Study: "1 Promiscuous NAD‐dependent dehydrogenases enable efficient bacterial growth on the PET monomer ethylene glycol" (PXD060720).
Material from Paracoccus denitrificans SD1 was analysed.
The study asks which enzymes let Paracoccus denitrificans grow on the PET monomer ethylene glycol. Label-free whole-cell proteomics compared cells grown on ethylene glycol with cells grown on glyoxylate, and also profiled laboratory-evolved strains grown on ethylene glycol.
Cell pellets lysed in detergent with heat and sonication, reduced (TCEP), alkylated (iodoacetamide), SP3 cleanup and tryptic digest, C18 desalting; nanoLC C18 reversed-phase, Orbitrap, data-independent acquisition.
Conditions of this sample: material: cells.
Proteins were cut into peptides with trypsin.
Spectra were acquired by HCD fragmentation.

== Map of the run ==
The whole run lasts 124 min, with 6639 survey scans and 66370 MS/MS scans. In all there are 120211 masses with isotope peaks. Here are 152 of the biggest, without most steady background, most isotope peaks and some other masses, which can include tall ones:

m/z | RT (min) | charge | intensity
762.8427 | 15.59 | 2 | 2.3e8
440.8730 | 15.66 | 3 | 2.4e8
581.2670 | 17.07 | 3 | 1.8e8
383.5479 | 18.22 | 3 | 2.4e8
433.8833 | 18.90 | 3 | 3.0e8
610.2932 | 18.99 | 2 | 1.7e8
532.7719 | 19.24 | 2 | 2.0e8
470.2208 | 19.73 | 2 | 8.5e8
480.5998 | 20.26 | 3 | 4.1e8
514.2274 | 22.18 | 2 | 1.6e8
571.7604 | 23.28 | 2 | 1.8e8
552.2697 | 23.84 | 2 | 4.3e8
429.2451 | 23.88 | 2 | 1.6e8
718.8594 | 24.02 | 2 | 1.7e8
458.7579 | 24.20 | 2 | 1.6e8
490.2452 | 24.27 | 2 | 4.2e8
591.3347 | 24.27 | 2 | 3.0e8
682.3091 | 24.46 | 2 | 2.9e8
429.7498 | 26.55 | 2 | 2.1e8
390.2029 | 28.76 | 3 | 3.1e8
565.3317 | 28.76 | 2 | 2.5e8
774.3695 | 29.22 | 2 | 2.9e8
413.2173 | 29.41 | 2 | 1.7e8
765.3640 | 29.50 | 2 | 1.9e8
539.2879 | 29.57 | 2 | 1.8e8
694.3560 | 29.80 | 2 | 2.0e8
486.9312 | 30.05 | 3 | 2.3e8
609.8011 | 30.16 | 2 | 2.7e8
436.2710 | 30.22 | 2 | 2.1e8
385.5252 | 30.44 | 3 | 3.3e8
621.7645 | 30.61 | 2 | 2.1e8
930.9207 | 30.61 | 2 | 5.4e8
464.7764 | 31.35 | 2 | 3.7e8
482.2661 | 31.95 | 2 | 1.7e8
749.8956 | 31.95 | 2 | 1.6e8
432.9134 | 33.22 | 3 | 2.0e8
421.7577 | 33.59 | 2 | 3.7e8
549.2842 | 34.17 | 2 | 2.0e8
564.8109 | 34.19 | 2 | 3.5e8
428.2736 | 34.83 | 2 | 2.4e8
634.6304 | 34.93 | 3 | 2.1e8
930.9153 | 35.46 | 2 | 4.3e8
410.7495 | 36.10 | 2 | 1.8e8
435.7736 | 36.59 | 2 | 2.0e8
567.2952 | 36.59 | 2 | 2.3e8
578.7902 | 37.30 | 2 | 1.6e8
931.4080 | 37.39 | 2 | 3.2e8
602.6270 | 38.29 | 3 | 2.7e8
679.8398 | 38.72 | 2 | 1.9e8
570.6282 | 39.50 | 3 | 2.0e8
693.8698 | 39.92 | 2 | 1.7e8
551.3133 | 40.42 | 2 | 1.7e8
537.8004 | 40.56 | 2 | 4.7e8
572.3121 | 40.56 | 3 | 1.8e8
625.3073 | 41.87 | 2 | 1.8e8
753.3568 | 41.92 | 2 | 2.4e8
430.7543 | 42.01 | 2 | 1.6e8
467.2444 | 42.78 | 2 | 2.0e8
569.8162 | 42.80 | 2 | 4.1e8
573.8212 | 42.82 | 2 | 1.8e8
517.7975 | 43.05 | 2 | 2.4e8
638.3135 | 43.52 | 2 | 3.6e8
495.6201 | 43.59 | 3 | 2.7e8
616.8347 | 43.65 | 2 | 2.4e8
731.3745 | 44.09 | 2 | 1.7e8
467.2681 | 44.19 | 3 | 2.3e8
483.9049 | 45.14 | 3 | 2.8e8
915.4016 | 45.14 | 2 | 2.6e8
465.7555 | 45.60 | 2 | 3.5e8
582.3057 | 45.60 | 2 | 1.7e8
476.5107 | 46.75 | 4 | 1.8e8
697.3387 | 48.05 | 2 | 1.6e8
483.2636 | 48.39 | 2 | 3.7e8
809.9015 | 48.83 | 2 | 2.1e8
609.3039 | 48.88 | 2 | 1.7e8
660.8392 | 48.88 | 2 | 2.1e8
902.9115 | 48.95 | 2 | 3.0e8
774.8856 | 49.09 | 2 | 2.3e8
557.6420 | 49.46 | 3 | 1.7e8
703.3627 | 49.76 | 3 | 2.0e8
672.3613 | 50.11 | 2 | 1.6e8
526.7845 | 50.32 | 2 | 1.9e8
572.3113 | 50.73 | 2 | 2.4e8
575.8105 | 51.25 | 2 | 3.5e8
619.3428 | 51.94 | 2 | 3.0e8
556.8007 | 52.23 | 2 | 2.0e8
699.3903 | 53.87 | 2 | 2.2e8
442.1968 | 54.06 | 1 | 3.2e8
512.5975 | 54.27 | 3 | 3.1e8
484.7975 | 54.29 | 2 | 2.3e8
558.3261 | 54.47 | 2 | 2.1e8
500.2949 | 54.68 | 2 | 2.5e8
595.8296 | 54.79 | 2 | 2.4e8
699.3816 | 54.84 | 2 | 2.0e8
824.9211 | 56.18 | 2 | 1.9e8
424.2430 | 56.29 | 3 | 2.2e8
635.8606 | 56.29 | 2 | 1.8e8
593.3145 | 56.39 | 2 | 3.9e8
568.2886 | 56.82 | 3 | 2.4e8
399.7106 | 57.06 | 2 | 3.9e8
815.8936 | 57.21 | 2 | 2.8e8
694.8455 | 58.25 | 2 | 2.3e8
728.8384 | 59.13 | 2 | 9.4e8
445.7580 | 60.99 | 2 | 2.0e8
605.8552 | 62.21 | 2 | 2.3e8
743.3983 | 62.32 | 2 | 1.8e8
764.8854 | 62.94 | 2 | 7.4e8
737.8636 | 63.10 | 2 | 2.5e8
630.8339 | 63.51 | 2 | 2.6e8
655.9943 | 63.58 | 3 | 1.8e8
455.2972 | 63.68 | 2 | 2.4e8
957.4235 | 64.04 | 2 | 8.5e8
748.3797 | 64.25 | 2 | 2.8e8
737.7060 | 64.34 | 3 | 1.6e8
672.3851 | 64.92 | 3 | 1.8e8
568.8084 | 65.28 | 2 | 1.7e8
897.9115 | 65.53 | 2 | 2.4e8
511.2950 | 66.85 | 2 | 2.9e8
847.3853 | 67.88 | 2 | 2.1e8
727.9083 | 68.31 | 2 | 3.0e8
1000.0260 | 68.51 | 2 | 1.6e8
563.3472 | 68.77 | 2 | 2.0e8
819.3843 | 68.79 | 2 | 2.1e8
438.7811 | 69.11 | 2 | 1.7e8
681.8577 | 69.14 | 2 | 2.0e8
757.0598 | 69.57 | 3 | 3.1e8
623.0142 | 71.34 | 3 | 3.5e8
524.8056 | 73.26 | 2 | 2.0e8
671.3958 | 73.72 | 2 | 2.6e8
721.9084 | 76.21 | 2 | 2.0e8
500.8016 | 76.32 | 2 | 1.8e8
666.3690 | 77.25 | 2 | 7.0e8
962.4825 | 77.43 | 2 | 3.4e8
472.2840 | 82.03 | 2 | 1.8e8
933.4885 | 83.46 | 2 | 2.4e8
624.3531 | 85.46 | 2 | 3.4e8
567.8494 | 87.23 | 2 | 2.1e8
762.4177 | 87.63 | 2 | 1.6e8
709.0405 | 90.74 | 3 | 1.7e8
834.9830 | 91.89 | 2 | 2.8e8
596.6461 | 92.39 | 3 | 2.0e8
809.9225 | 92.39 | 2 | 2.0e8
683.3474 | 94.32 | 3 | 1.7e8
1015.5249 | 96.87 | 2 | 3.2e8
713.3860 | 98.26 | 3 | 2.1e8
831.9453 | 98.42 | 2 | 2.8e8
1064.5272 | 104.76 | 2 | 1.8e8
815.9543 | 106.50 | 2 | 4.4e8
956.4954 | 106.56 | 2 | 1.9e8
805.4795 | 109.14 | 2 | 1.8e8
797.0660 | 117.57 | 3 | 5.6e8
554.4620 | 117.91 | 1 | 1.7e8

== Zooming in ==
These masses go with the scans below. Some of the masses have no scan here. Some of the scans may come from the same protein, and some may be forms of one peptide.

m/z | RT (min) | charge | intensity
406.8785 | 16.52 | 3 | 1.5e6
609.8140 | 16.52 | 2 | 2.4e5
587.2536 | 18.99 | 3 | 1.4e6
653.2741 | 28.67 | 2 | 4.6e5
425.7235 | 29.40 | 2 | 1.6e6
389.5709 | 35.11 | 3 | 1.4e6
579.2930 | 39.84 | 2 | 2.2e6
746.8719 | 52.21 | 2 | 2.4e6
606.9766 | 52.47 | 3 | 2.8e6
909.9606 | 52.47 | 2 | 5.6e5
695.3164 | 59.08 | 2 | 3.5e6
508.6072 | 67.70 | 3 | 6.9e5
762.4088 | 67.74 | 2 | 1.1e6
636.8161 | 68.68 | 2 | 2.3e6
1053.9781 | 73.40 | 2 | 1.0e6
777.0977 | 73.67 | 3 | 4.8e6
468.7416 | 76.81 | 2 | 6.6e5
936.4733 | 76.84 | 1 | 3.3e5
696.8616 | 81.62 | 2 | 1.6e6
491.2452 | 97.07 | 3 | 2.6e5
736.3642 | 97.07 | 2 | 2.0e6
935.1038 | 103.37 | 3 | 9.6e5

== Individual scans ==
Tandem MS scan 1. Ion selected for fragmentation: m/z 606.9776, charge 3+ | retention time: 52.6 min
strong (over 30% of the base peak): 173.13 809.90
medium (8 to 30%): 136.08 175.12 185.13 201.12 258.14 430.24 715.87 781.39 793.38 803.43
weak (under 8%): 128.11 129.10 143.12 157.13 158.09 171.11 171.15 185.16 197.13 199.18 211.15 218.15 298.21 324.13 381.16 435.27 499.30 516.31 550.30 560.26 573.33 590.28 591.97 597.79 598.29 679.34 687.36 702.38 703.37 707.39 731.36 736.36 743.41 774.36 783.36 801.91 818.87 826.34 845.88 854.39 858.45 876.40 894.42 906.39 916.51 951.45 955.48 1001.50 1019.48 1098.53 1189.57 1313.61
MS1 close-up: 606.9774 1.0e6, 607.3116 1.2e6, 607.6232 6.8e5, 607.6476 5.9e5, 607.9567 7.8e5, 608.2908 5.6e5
Candidate: SIGMGYVRPDLAEPGTR, probability 0.99
Protein: FAD dependent oxidoreductase (Pden_1940, A1B3D9)
Peak identities:
- 175.12: y1+
- 430.24: y4+
- 743.41: y7+
- 955.48: y9+
- 687.36: y12++
- 715.87: y13++
- 781.39: y14++
- 809.90: y15++
- 201.12: b2+
- 258.14: b3+
- 158.09: y1-NH3+
- 173.13: a2+
- 143.12: int(IG-CO)
- 157.13: int(LA-CO)
- 171.11: int(IG)
- 185.13: int(LA)
- 136.08: imm Y

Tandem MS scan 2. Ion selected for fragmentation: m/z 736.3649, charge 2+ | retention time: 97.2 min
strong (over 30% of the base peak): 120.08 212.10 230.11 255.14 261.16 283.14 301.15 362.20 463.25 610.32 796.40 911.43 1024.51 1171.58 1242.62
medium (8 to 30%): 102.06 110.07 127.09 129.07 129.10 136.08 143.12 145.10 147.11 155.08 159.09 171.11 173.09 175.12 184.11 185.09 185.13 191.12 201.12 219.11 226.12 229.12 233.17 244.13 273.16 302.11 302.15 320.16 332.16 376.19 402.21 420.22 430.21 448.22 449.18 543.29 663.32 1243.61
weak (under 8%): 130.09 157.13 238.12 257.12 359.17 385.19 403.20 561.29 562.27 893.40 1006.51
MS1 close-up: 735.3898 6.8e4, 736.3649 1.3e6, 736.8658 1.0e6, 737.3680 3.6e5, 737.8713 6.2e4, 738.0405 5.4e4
Candidate: GATAFLDWFTTNK, probability 0.99
Protein: FAD dependent oxidoreductase (Pden_1940, A1B3D9)
Peak identities:
- 147.11: y1+
- 261.16: y2+
- 362.20: y3+
- 463.25: y4+
- 610.32: y5+
- 796.40: y6+
- 911.43: y7+
- 1024.51: y8+
- 1171.58: y9+
- 1242.62: y10+
- 129.07: b2+
- 230.11: b3+
- 301.15: b4+
- 448.22: b5+
- 129.10: y1-H2O+
- 130.09: y1-NH3+
- 244.13: y2-NH3+
- 212.10: b3-H2O+
- 283.14: b4-H2O+
- 430.21: b5-H2O+
- 543.29: b6-H2O+
- 273.16: a4+
- 420.22: a5+
- 145.10: int(AT-CO)
- 155.08: int(AT-H2O)
- 173.09: int(AT)
- 191.12: int(AF-CO)
- 201.12: int(LD-CO)
- 219.11: int(AF)
- 229.12: int(LD)
- 302.11: int(DW)
- 302.15: int(TAF-H2O)
- 320.16: int(TAF)
- 376.19: int(FLD)
- 449.18: int(DWF)
- 120.08: imm F
- 159.09: imm W

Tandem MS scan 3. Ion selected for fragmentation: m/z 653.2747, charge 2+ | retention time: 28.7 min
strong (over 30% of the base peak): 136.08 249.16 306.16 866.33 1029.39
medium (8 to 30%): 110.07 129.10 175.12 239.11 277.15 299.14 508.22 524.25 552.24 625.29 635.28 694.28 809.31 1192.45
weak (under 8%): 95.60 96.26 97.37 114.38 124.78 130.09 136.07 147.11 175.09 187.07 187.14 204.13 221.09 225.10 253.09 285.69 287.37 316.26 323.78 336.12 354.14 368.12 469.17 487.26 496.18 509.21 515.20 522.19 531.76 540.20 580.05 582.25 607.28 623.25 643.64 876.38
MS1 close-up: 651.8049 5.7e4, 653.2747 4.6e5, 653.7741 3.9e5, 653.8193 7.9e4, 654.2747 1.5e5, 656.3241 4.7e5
Candidate: IYYGDADSDMR, probability 0.99
Protein: Class B acid phosphatase (Pden_4654, A1BB21)
Peak identities:
- 175.12: y1+
- 306.16: y2+
- 508.22: y4+
- 623.25: y5+
- 694.28: y6+
- 809.31: y7+
- 866.33: y8+
- 1029.39: y9+
- 515.20: y9++
- 1192.45: y10+
- 277.15: b2+
- 249.16: a2+
- 187.07: int(DA)
- 221.09: int(YG)
- 336.12: int(YGD)
- 136.08: imm Y

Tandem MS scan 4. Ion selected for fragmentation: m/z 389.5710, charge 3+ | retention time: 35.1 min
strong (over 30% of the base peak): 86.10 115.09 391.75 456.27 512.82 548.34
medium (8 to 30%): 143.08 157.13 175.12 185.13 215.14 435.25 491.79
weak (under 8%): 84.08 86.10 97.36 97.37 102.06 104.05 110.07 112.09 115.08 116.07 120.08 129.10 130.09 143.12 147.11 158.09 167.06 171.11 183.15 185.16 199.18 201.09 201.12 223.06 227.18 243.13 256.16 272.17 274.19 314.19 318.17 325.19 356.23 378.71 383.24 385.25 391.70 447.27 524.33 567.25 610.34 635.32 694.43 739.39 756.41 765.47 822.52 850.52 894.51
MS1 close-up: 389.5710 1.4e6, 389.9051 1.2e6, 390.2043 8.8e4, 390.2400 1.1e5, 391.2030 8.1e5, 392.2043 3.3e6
Candidate: AALEAGIRPIR, probability 0.99
Protein: Class B acid phosphatase (Pden_4654, A1BB21)
Peak identities:
- 175.12: y1+
- 385.25: y3+
- 356.23: y6++
- 391.75: y7++
- 456.27: y8++
- 512.82: y9++
- 548.34: y10++
- 143.08: b2+
- 256.16: b3+
- 158.09: y1-NH3+
- 524.33: y4-NH3+
- 694.43: y6-NH3+
- 765.47: y7-NH3+
- 383.24: y7-NH3++
- 447.27: y8-H2O++
- 115.09: a2+
- 143.12: int(GI-CO)
- 157.13: int(AL-CO)
- 171.11: int(GI)
- 185.13: int(AL)
- 201.09: int(EA)
- 215.14: int(LE-CO)
- 243.13: int(LE)
- 86.10: imm L/I
- 102.06: imm E
- 112.09: imm R-NH3

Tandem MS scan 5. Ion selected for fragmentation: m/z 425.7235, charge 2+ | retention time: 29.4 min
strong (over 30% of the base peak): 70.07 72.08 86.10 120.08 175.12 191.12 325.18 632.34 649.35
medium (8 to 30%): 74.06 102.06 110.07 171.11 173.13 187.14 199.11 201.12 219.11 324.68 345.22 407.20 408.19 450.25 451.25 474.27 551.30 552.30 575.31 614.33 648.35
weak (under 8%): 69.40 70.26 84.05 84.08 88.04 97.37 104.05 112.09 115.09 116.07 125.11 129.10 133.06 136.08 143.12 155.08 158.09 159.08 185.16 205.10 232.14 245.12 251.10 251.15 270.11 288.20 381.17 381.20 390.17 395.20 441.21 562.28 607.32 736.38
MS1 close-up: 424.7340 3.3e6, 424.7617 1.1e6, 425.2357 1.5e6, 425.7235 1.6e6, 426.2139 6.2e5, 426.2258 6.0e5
Candidate: AFGTELGR, probability 0.99
Protein: FAD dependent oxidoreductase (Pden_1940, A1B3D9)
Peak identities:
- 175.12: y1+
- 232.14: y2+
- 345.22: y3+
- 474.27: y4+
- 575.31: y5+
- 632.34: y6+
- 219.11: b2+
- 158.09: y1-NH3+
- 614.33: y6-H2O+
- 381.20: y7-H2O++
- 191.12: a2+
- 143.12: int(LG-CO)
- 159.08: int(GT)
- 171.11: int(LG)
- 205.10: int(FG)
- 74.06: imm T
- 84.05: imm E-H2O
- 86.10: imm L/I
- 102.06: imm E
- 112.09: imm R-NH3
- 120.08: imm F

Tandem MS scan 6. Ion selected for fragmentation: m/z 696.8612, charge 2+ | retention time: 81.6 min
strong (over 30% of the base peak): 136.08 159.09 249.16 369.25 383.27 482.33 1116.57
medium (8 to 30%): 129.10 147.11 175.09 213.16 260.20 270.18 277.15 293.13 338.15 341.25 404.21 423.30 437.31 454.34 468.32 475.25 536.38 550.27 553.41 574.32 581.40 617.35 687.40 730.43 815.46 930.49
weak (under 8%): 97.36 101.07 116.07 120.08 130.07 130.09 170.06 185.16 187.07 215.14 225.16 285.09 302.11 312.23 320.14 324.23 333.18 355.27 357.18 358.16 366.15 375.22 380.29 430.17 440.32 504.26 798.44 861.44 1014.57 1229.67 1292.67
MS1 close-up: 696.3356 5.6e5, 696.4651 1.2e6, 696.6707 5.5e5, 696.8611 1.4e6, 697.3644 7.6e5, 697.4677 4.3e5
Candidate: YLWDQLVAAGEK, probability 0.99
Protein: FAD dependent oxidoreductase (Pden_1940, A1B3D9)
Peak identities:
- 147.11: y1+
- 333.18: y3+
- 404.21: y4+
- 475.25: y5+
- 574.32: y6+
- 687.40: y7+
- 815.46: y8+
- 930.49: y9+
- 1116.57: y10+
- 277.15: b2+
- 129.10: y1-H2O+
- 130.09: y1-NH3+
- 798.44: y8-NH3+
- 550.27: y10-NH3++
- 249.16: a2+
- 357.18: int(DQL)
- 430.17: int(WDQ)
- 101.07: imm Q
- 136.08: imm Y
- 159.09: imm W

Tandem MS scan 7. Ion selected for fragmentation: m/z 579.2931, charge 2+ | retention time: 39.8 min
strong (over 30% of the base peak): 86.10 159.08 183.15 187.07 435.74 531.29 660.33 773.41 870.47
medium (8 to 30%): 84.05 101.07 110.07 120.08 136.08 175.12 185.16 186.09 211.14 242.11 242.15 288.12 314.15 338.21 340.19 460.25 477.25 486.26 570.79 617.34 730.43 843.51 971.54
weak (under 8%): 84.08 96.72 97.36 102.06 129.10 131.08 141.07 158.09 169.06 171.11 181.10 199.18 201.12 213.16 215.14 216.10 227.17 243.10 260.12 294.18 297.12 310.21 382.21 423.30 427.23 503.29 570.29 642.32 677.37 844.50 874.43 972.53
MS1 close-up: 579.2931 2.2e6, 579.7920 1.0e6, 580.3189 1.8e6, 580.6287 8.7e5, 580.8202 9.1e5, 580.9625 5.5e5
Candidate: DATPLEAGLDR, probability 0.99
Protein: FAD dependent oxidoreductase (Pden_1940, A1B3D9)
Peak identities:
- 175.12: y1+
- 460.25: y4+
- 531.29: y5+
- 660.33: y6+
- 773.41: y7+
- 870.47: y8+
- 435.74: y8++
- 486.26: y9++
- 187.07: b2+
- 288.12: b3+
- 158.09: y1-NH3+
- 642.32: y6-H2O+
- 477.25: y9-H2O++
- 169.06: b2-H2O+
- 159.08: a2+
- 260.12: a3+
- 171.11: int(GL)
- 183.15: int(PL-CO)
- 211.14: int(PL)
- 242.15: int(AGL)
- 340.19: int(PLE)
- 84.05: imm E-H2O
- 86.10: imm L/I
- 102.06: imm E

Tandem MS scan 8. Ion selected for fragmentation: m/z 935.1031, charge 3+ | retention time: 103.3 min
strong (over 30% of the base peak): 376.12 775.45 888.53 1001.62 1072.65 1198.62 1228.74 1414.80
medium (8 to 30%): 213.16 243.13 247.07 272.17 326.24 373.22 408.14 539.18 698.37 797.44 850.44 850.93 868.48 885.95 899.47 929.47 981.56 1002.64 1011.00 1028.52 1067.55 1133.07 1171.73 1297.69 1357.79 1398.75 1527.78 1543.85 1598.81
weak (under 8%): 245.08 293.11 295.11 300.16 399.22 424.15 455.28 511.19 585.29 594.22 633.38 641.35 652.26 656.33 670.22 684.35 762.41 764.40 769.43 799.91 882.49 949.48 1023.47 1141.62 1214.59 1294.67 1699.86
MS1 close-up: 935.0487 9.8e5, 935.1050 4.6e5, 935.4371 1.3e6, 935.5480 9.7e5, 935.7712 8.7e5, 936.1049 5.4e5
Candidate: MDEYMLYSATAETVGIEHEFLTPR, probability 0.99
Protein: FAD dependent oxidoreductase (Pden_1940, A1B3D9)
Peak identities:
- 272.17: y2+
- 373.22: y3+
- 633.38: y5+
- 762.41: y6+
- 899.47: y7+
- 1028.52: y8+
- 1198.62: y10+
- 1297.69: y11+
- 1398.75: y12+
- 1527.78: y13+
- 764.40: y13++
- 1598.81: y14+
- 799.91: y14++
- 1699.86: y15+
- 850.44: y15++
- 885.95: y16++
- 929.47: y17++
- 1011.00: y18++
- 1067.55: y19++
- 1133.07: y20++
- 1214.59: y21++
- 247.07: b2+
- 376.12: b3+
- 539.18: b4+
- 670.22: b5+
- 511.19: a4+
- 300.16: int(GIE)
- 399.22: int(VGIE)
- 408.14: int(DEY)
- 424.15: int(EYM)

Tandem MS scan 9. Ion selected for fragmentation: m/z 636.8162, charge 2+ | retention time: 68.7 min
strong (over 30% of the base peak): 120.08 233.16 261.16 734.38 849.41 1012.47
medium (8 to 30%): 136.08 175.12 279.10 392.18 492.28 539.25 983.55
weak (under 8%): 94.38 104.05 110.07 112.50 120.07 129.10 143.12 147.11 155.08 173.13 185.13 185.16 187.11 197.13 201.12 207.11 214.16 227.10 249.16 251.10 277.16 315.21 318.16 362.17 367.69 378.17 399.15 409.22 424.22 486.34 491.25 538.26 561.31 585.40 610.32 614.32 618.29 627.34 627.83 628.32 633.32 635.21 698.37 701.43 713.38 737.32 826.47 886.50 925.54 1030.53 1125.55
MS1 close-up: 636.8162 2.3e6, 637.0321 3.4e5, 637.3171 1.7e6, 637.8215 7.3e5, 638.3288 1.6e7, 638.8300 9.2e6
Candidate: FLYDVPESFR, probability 0.99
Protein: FAD dependent oxidoreductase (Pden_1940, A1B3D9)
Peak identities:
- 175.12: y1+
- 409.22: y3+
- 538.26: y4+
- 318.16: y5++
- 734.38: y6+
- 367.69: y6++
- 849.41: y7+
- 1012.47: y8+
- 1125.55: y9+
- 261.16: b2+
- 424.22: b3+
- 539.25: b4+
- 618.29: y5-NH3+
- 233.16: a2+
- 197.13: int(VP)
- 227.10: int(PE)
- 249.16: int(LY-CO)
- 251.10: int(YD-CO)
- 277.16: int(LY)
- 279.10: int(YD)
- 378.17: int(YDV)
- 392.18: int(LYD)
- 491.25: int(LYDV)
- 120.08: imm F
- 136.08: imm Y

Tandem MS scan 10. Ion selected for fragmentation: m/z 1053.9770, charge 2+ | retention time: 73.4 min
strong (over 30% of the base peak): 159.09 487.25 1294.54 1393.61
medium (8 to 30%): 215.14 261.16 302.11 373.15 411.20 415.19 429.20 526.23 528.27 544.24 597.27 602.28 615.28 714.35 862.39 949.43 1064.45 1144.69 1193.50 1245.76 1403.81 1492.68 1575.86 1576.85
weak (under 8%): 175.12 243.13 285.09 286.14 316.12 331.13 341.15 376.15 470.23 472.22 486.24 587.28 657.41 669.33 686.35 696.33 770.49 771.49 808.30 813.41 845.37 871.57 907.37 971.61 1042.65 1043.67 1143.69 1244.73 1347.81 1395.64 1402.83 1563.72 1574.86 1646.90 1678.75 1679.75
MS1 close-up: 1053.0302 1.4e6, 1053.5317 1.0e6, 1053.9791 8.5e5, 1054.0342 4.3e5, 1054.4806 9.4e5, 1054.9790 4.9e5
Candidate: ELWDAVVTEDSPYDPENK, probability 0.99
Protein: FAD dependent oxidoreductase (Pden_1940, A1B3D9)
Peak identities:
- 261.16: y2+
- 487.25: y4+
- 602.28: y5+
- 862.39: y7+
- 949.43: y8+
- 1064.45: y9+
- 1193.50: y10+
- 1294.54: y11+
- 1393.61: y12+
- 1492.68: y13+
- 1563.72: y14+
- 1678.75: y15+
- 243.13: b2+
- 544.24: b4+
- 615.28: b5+
- 714.35: b6+
- 813.41: b7+
- 470.23: y4-NH3+
- 845.37: y7-NH3+
- 411.20: b3-H2O+
- 526.23: b4-H2O+
- 597.27: b5-H2O+
- 696.33: b6-H2O+
- 215.14: a2+
- 587.28: a5+
- 686.35: a6+
- 286.14: int(DAV)
- 302.11: int(WD)
- 341.15: int(PEN)
- 373.15: int(WDA)
- 376.15: int(PYD)
- 472.22: int(WDAV)
- 486.24: int(LWDA)
- 159.09: imm W
- 1679.75: y15+ M+1

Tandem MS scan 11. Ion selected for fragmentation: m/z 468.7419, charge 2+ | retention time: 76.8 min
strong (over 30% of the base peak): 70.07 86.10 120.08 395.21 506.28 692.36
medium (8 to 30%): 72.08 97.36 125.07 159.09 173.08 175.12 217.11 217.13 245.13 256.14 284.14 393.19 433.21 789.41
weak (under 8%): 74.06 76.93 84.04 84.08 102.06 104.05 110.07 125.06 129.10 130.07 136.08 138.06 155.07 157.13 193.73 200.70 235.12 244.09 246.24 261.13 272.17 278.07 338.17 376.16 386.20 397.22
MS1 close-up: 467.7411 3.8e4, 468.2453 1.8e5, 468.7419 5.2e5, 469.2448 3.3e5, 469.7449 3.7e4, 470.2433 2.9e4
Candidate: FPWLSMR, probability 0.99
Protein: FAD dependent oxidoreductase (Pden_1940, A1B3D9)
Peak identities:
- 175.12: y1+
- 393.19: y3+
- 506.28: y4+
- 692.36: y5+
- 789.41: y6+
- 395.21: y6++
- 245.13: b2+
- 376.16: y3-NH3+
- 338.17: y5-NH3++
- 386.20: y6-H2O++
- 217.13: a2+
- 256.14: int(PW-CO)
- 284.14: int(PW)
- 397.22: int(PWL)
- 70.07: imm P
- 86.10: imm L/I
- 104.05: imm M
- 120.08: imm F
- 159.09: imm W

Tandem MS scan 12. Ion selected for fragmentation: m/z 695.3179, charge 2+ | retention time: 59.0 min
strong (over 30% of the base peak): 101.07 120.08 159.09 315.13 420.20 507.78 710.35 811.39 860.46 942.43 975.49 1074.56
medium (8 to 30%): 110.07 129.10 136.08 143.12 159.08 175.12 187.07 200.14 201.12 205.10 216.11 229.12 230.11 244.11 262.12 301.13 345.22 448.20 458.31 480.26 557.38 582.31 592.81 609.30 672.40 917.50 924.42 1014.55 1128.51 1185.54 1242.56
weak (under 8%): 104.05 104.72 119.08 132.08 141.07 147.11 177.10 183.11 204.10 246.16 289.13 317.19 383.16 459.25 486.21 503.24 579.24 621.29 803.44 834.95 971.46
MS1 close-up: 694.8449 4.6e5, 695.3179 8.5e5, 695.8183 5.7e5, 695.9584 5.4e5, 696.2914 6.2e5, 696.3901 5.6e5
Candidate: FGGWMTTEYAAR, probability 0.99
Protein: FAD dependent oxidoreductase (Pden_1940, A1B3D9)
Peak identities:
- 175.12: y1+
- 246.16: y2+
- 317.19: y3+
- 480.26: y4+
- 609.30: y5+
- 710.35: y6+
- 811.39: y7+
- 942.43: y8+
- 1128.51: y9+
- 1185.54: y10+
- 1242.56: y11+
- 205.10: b2+
- 262.12: b3+
- 448.20: b4+
- 579.24: b5+
- 924.42: y8-H2O+
- 244.11: b3-H2O+
- 177.10: a2+
- 420.20: a4+
- 301.13: int(GGW)
- 104.05: imm M
- 120.08: imm F
- 136.08: imm Y
- 159.09: imm W
Likely co-fragmented peptide: GEQVDGMDVLAVR/2 at m/z 694.84, with b2+ 187.07, b3+ 315.13, y3+ 345.22, y4+ 458.31, y5+ 557.38, y6+ 672.40, y7+ 803.44, y8+ 860.46, y9+ 975.49, y10+ 1074.56

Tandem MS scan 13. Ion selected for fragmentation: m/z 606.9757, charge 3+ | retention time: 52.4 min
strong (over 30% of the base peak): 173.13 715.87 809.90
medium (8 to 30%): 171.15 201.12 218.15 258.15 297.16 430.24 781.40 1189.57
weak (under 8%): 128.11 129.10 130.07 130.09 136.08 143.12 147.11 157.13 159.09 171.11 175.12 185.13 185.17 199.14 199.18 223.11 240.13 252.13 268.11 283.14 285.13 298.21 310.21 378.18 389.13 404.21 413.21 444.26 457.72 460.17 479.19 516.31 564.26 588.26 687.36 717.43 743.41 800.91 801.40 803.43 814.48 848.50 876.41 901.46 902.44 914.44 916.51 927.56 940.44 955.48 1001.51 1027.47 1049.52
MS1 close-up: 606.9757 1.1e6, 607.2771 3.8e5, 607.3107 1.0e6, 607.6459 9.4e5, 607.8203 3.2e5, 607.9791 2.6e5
Same precursor as scan 1 and at about the same time. Shared peaks include scan 1's y1+, y4+, y7+, y9+, y12++, y13++, y14++ and y15++.
Candidate: SIGMGYVRPDLAEPGTR, probability 0.99
Protein: FAD dependent oxidoreductase (Pden_1940, A1B3D9)
Peak identities:
- 175.12: y1+
- 430.24: y4+
- 743.41: y7+
- 955.48: y9+
- 687.36: y12++
- 715.87: y13++
- 781.40: y14++
- 809.90: y15++
- 201.12: b2+
- 258.15: b3+
- 413.21: y4-NH3+
- 240.13: b3-H2O+
- 173.13: a2+
- 143.12: int(IG-CO)
- 157.13: int(LA-CO)
- 171.11: int(IG)
- 185.13: int(LA)
- 136.08: imm Y

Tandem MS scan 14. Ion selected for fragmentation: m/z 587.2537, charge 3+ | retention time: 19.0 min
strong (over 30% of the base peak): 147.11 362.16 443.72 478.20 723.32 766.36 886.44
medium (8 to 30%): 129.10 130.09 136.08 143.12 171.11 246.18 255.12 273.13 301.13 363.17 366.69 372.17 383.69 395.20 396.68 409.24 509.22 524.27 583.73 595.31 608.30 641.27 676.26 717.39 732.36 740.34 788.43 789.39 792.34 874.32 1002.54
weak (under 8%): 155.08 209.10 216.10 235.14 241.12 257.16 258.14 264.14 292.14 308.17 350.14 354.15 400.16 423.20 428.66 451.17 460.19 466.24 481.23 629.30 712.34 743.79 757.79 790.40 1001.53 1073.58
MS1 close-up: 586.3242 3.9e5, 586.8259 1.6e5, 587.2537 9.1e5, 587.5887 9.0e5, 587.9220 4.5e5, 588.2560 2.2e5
Candidate: none found

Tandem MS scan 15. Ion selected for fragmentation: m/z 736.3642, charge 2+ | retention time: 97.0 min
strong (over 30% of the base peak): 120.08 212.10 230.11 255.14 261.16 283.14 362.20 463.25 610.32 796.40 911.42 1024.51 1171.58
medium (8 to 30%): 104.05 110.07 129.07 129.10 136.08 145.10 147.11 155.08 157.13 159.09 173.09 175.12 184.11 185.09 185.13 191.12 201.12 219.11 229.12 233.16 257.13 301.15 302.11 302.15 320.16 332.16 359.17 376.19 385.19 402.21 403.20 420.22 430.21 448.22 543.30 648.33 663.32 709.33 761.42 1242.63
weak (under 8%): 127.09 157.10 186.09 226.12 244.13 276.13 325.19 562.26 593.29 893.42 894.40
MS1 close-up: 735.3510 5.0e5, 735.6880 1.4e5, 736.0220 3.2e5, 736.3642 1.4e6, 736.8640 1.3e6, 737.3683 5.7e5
Same precursor as scan 2 and at about the same time. Recurring here: that scan's y3+, y4+, y5+, y6+, y7+, y8+, y9+ and y10+.
Candidate: GATAFLDWFTTNK, probability 0.99
Protein: FAD dependent oxidoreductase (Pden_1940, A1B3D9)
Peak identities:
- 147.11: y1+
- 261.16: y2+
- 362.20: y3+
- 463.25: y4+
- 610.32: y5+
- 796.40: y6+
- 911.42: y7+
- 1024.51: y8+
- 1171.58: y9+
- 1242.63: y10+
- 129.07: b2+
- 230.11: b3+
- 301.15: b4+
- 448.22: b5+
- 129.10: y1-H2O+
- 244.13: y2-NH3+
- 593.29: y5-NH3+
- 893.42: y7-H2O+
- 894.40: y7-NH3+
- 663.32: y11-H2O++
- 212.10: b3-H2O+
- 283.14: b4-H2O+
- 430.21: b5-H2O+
- 543.30: b6-H2O+
- 420.22: a5+
- 145.10: int(AT-CO)
- 155.08: int(AT-H2O)
- 173.09: int(AT)
- 191.12: int(AF-CO)
- 219.11: int(AF)
- 302.11: int(DW)
- 302.15: int(TAF-H2O)
- 320.16: int(TAF)
- 376.19: int(FLD)
- 562.26: int(FLDW)
- 120.08: imm F
- 159.09: imm W

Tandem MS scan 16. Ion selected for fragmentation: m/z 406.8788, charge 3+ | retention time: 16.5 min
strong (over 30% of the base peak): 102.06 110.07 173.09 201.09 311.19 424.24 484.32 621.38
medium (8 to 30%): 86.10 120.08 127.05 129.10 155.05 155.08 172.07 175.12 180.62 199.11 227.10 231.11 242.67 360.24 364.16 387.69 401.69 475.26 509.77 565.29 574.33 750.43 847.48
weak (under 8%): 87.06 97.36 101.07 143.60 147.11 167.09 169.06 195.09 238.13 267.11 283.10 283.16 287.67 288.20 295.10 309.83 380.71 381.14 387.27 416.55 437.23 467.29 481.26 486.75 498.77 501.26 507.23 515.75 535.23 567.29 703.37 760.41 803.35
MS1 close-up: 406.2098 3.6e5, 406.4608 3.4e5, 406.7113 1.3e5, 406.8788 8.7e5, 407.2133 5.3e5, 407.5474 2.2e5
Candidate: AEGNPEHPVLR, probability 0.99
Protein: FAD dependent oxidoreductase (Pden_1940, A1B3D9)
Peak identities:
- 175.12: y1+
- 288.20: y2+
- 387.27: y3+
- 484.32: y4+
- 242.67: y4++
- 621.38: y5+
- 311.19: y5++
- 750.43: y6+
- 847.48: y7+
- 424.24: y7++
- 481.26: y8++
- 509.77: y9++
- 201.09: b2+
- 467.29: y4-NH3+
- 501.26: y9-NH3++
- 565.29: y10-H2O++
- 173.09: a2+
- 172.07: int(GN)
- 199.11: int(PE-CO)
- 227.10: int(PE)
- 267.11: int(EH)
- 364.16: int(PEH)
- 86.10: imm L/I
- 87.06: imm N
- 102.06: imm E
- 110.07: imm H

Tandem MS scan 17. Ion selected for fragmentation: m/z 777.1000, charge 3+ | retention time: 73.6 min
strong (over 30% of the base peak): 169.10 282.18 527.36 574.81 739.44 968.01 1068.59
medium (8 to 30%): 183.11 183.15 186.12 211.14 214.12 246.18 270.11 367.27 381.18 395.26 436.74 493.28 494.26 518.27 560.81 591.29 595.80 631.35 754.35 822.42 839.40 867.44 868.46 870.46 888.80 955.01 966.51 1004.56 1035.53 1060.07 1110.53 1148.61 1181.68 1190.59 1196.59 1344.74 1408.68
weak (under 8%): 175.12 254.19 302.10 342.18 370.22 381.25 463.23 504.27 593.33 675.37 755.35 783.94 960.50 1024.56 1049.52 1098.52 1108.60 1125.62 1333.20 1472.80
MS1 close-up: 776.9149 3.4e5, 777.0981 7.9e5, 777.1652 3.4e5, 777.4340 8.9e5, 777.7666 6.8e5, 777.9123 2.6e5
Candidate: IPAIPVEHQYIVTEPDPALVK, probability 0.99
Protein: FAD dependent oxidoreductase (Pden_1940, A1B3D9)
Peak identities:
- 246.18: y2+
- 527.36: y5+
- 739.44: y7+
- 370.22: y7++
- 1068.59: y10+
- 1181.68: y11+
- 1344.74: y12+
- 1472.80: y13+
- 968.01: y17++
- 1024.56: y18++
- 1060.07: y19++
- 1108.60: y20++
- 211.14: b2+
- 282.18: b3+
- 395.26: b4+
- 493.28: b9++
- 1148.61: b10+
- 574.81: b10++
- 631.35: b11++
- 183.15: a2+
- 254.19: a3+
- 367.27: a4+
- 169.10: int(PA)
- 381.18: int(PDPA)
- 381.25: int(AIPV)
- 463.23: int(PVEH)
- 494.26: int(PDPAL)
- 591.29: int(PVEHQ)
- 754.35: int(PVEHQY)

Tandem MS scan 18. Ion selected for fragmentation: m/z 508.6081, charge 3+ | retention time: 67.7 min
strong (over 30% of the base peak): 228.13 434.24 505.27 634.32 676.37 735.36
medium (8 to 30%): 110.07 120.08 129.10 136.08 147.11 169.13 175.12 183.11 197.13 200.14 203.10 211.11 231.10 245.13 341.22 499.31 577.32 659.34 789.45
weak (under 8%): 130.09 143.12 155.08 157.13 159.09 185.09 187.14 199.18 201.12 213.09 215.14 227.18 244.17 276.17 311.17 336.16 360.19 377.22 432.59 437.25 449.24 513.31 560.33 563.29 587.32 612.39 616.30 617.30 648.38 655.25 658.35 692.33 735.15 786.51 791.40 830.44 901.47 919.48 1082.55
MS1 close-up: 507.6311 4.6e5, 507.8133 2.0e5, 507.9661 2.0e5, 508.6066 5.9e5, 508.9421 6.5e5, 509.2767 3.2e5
Candidate: INLTYALTEAGTTR, probability 0.99
Protein: FAD dependent oxidoreductase (Pden_1940, A1B3D9)
Peak identities:
- 175.12: y1+
- 276.17: y2+
- 377.22: y3+
- 434.24: y4+
- 505.27: y5+
- 634.32: y6+
- 735.36: y7+
- 919.48: y9+
- 1082.55: y10+
- 228.13: b2+
- 341.22: b3+
- 676.37: b6+
- 789.45: b7+
- 360.19: y3-NH3+
- 616.30: y6-H2O+
- 617.30: y6-NH3+
- 830.44: y8-H2O+
- 901.47: y9-H2O+
- 211.11: b2-NH3+
- 587.32: b5-H2O+
- 658.35: b6-H2O+
- 659.34: b6-NH3+
- 200.14: a2+
- 185.09: int(TT-H2O)
- 187.14: int(LT-CO)
- 197.13: int(LT-H2O)
- 203.10: int(TT)
- 213.09: int(TE-H2O)
- 215.14: int(LT)
- 231.10: int(TE)
- 336.16: int(TYA)
- 449.24: int(LTYA)
- 136.08: imm Y

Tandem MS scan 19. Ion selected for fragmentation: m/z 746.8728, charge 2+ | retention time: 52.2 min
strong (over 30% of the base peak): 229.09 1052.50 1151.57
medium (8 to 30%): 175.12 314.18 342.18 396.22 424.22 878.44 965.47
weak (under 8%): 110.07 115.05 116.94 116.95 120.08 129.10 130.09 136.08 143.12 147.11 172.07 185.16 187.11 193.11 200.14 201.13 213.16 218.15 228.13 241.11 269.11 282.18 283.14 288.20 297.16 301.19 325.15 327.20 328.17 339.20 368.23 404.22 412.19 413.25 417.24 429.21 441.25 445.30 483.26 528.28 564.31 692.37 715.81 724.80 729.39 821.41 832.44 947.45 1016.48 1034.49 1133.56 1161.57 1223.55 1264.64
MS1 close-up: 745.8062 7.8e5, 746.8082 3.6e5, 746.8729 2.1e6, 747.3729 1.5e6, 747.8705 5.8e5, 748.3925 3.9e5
Candidate: GGNLVSSGEQFEIR, probability 0.99
Protein: FAD dependent oxidoreductase (Pden_1940, A1B3D9)
Peak identities:
- 175.12: y1+
- 288.20: y2+
- 417.24: y3+
- 564.31: y4+
- 692.37: y5+
- 821.41: y6+
- 878.44: y7+
- 965.47: y8+
- 1052.50: y9+
- 1151.57: y10+
- 1264.64: y11+
- 115.05: b2+
- 229.09: b3+
- 342.18: b4+
- 441.25: b5+
- 528.28: b6+
- 947.45: y8-H2O+
- 1034.49: y9-H2O+
- 1133.56: y10-H2O+
- 325.15: b4-NH3+
- 424.22: b5-NH3+
- 314.18: a4+
- 413.25: a5+
- 172.07: int(GN)
- 187.11: int(VS)
- 200.14: int(NL-CO)
- 228.13: int(NL)
- 327.20: int(NLV)
- 120.08: imm F

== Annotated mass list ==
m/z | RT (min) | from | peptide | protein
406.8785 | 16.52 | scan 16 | AEGNPEHPVLR | FAD dependent oxidoreductase (A1B3D9)
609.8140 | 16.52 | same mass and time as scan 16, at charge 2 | AEGNPEHPVLR | FAD dependent oxidoreductase (A1B3D9)
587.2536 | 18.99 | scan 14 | not assigned | -
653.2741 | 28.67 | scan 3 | IYYGDADSDMR | Class B acid phosphatase (A1BB21)
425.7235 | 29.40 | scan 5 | AFGTELGR | FAD dependent oxidoreductase (A1B3D9)
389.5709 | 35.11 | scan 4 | AALEAGIRPIR | Class B acid phosphatase (A1BB21)
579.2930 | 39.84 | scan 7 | DATPLEAGLDR | FAD dependent oxidoreductase (A1B3D9)
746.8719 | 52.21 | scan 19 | GGNLVSSGEQFEIR | FAD dependent oxidoreductase (A1B3D9)
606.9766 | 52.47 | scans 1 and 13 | SIGMGYVRPDLAEPGTR | FAD dependent oxidoreductase (A1B3D9)
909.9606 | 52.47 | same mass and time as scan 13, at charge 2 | SIGMGYVRPDLAEPGTR | FAD dependent oxidoreductase (A1B3D9)
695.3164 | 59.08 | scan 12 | FGGWMTTEYAAR | FAD dependent oxidoreductase (A1B3D9)
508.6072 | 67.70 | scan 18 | INLTYALTEAGTTR | FAD dependent oxidoreductase (A1B3D9)
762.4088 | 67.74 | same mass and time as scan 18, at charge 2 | INLTYALTEAGTTR | FAD dependent oxidoreductase (A1B3D9)
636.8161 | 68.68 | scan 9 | FLYDVPESFR | FAD dependent oxidoreductase (A1B3D9)
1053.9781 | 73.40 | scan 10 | ELWDAVVTEDSPYDPENK | FAD dependent oxidoreductase (A1B3D9)
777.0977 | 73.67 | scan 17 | IPAIPVEHQYIVTEPDPALVK | FAD dependent oxidoreductase (A1B3D9)
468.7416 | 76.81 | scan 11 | FPWLSMR | FAD dependent oxidoreductase (A1B3D9)
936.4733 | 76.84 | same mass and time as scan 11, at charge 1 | FPWLSMR | FAD dependent oxidoreductase (A1B3D9)
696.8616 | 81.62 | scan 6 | YLWDQLVAAGEK | FAD dependent oxidoreductase (A1B3D9)
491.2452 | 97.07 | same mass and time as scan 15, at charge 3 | GATAFLDWFTTNK | FAD dependent oxidoreductase (A1B3D9)
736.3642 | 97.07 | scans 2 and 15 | GATAFLDWFTTNK | FAD dependent oxidoreductase (A1B3D9)
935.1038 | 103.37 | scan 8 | MDEYMLYSATAETVGIEHEFLTPR | FAD dependent oxidoreductase (A1B3D9)

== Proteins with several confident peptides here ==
- Scans 1, 2, 5, 6, 7, 8, 9, 10, 11, 12, 13, 15, 16, 17, 18 and 19: 14 peptides of FAD dependent oxidoreductase (Pden_1940, A1B3D9). These scans cover residues 98-121, 194-207, 230-250, 253-263, 291-300, 398-409, 512-524, 531-544, 628-634, 667-678, 700-718, 783-799 and 807-824 of its 830 residues.
- Scans 3 and 4: 2 peptides of Class B acid phosphatase (Pden_4654, A1BB21). These scans cover residues 179-200 of its 228 residues.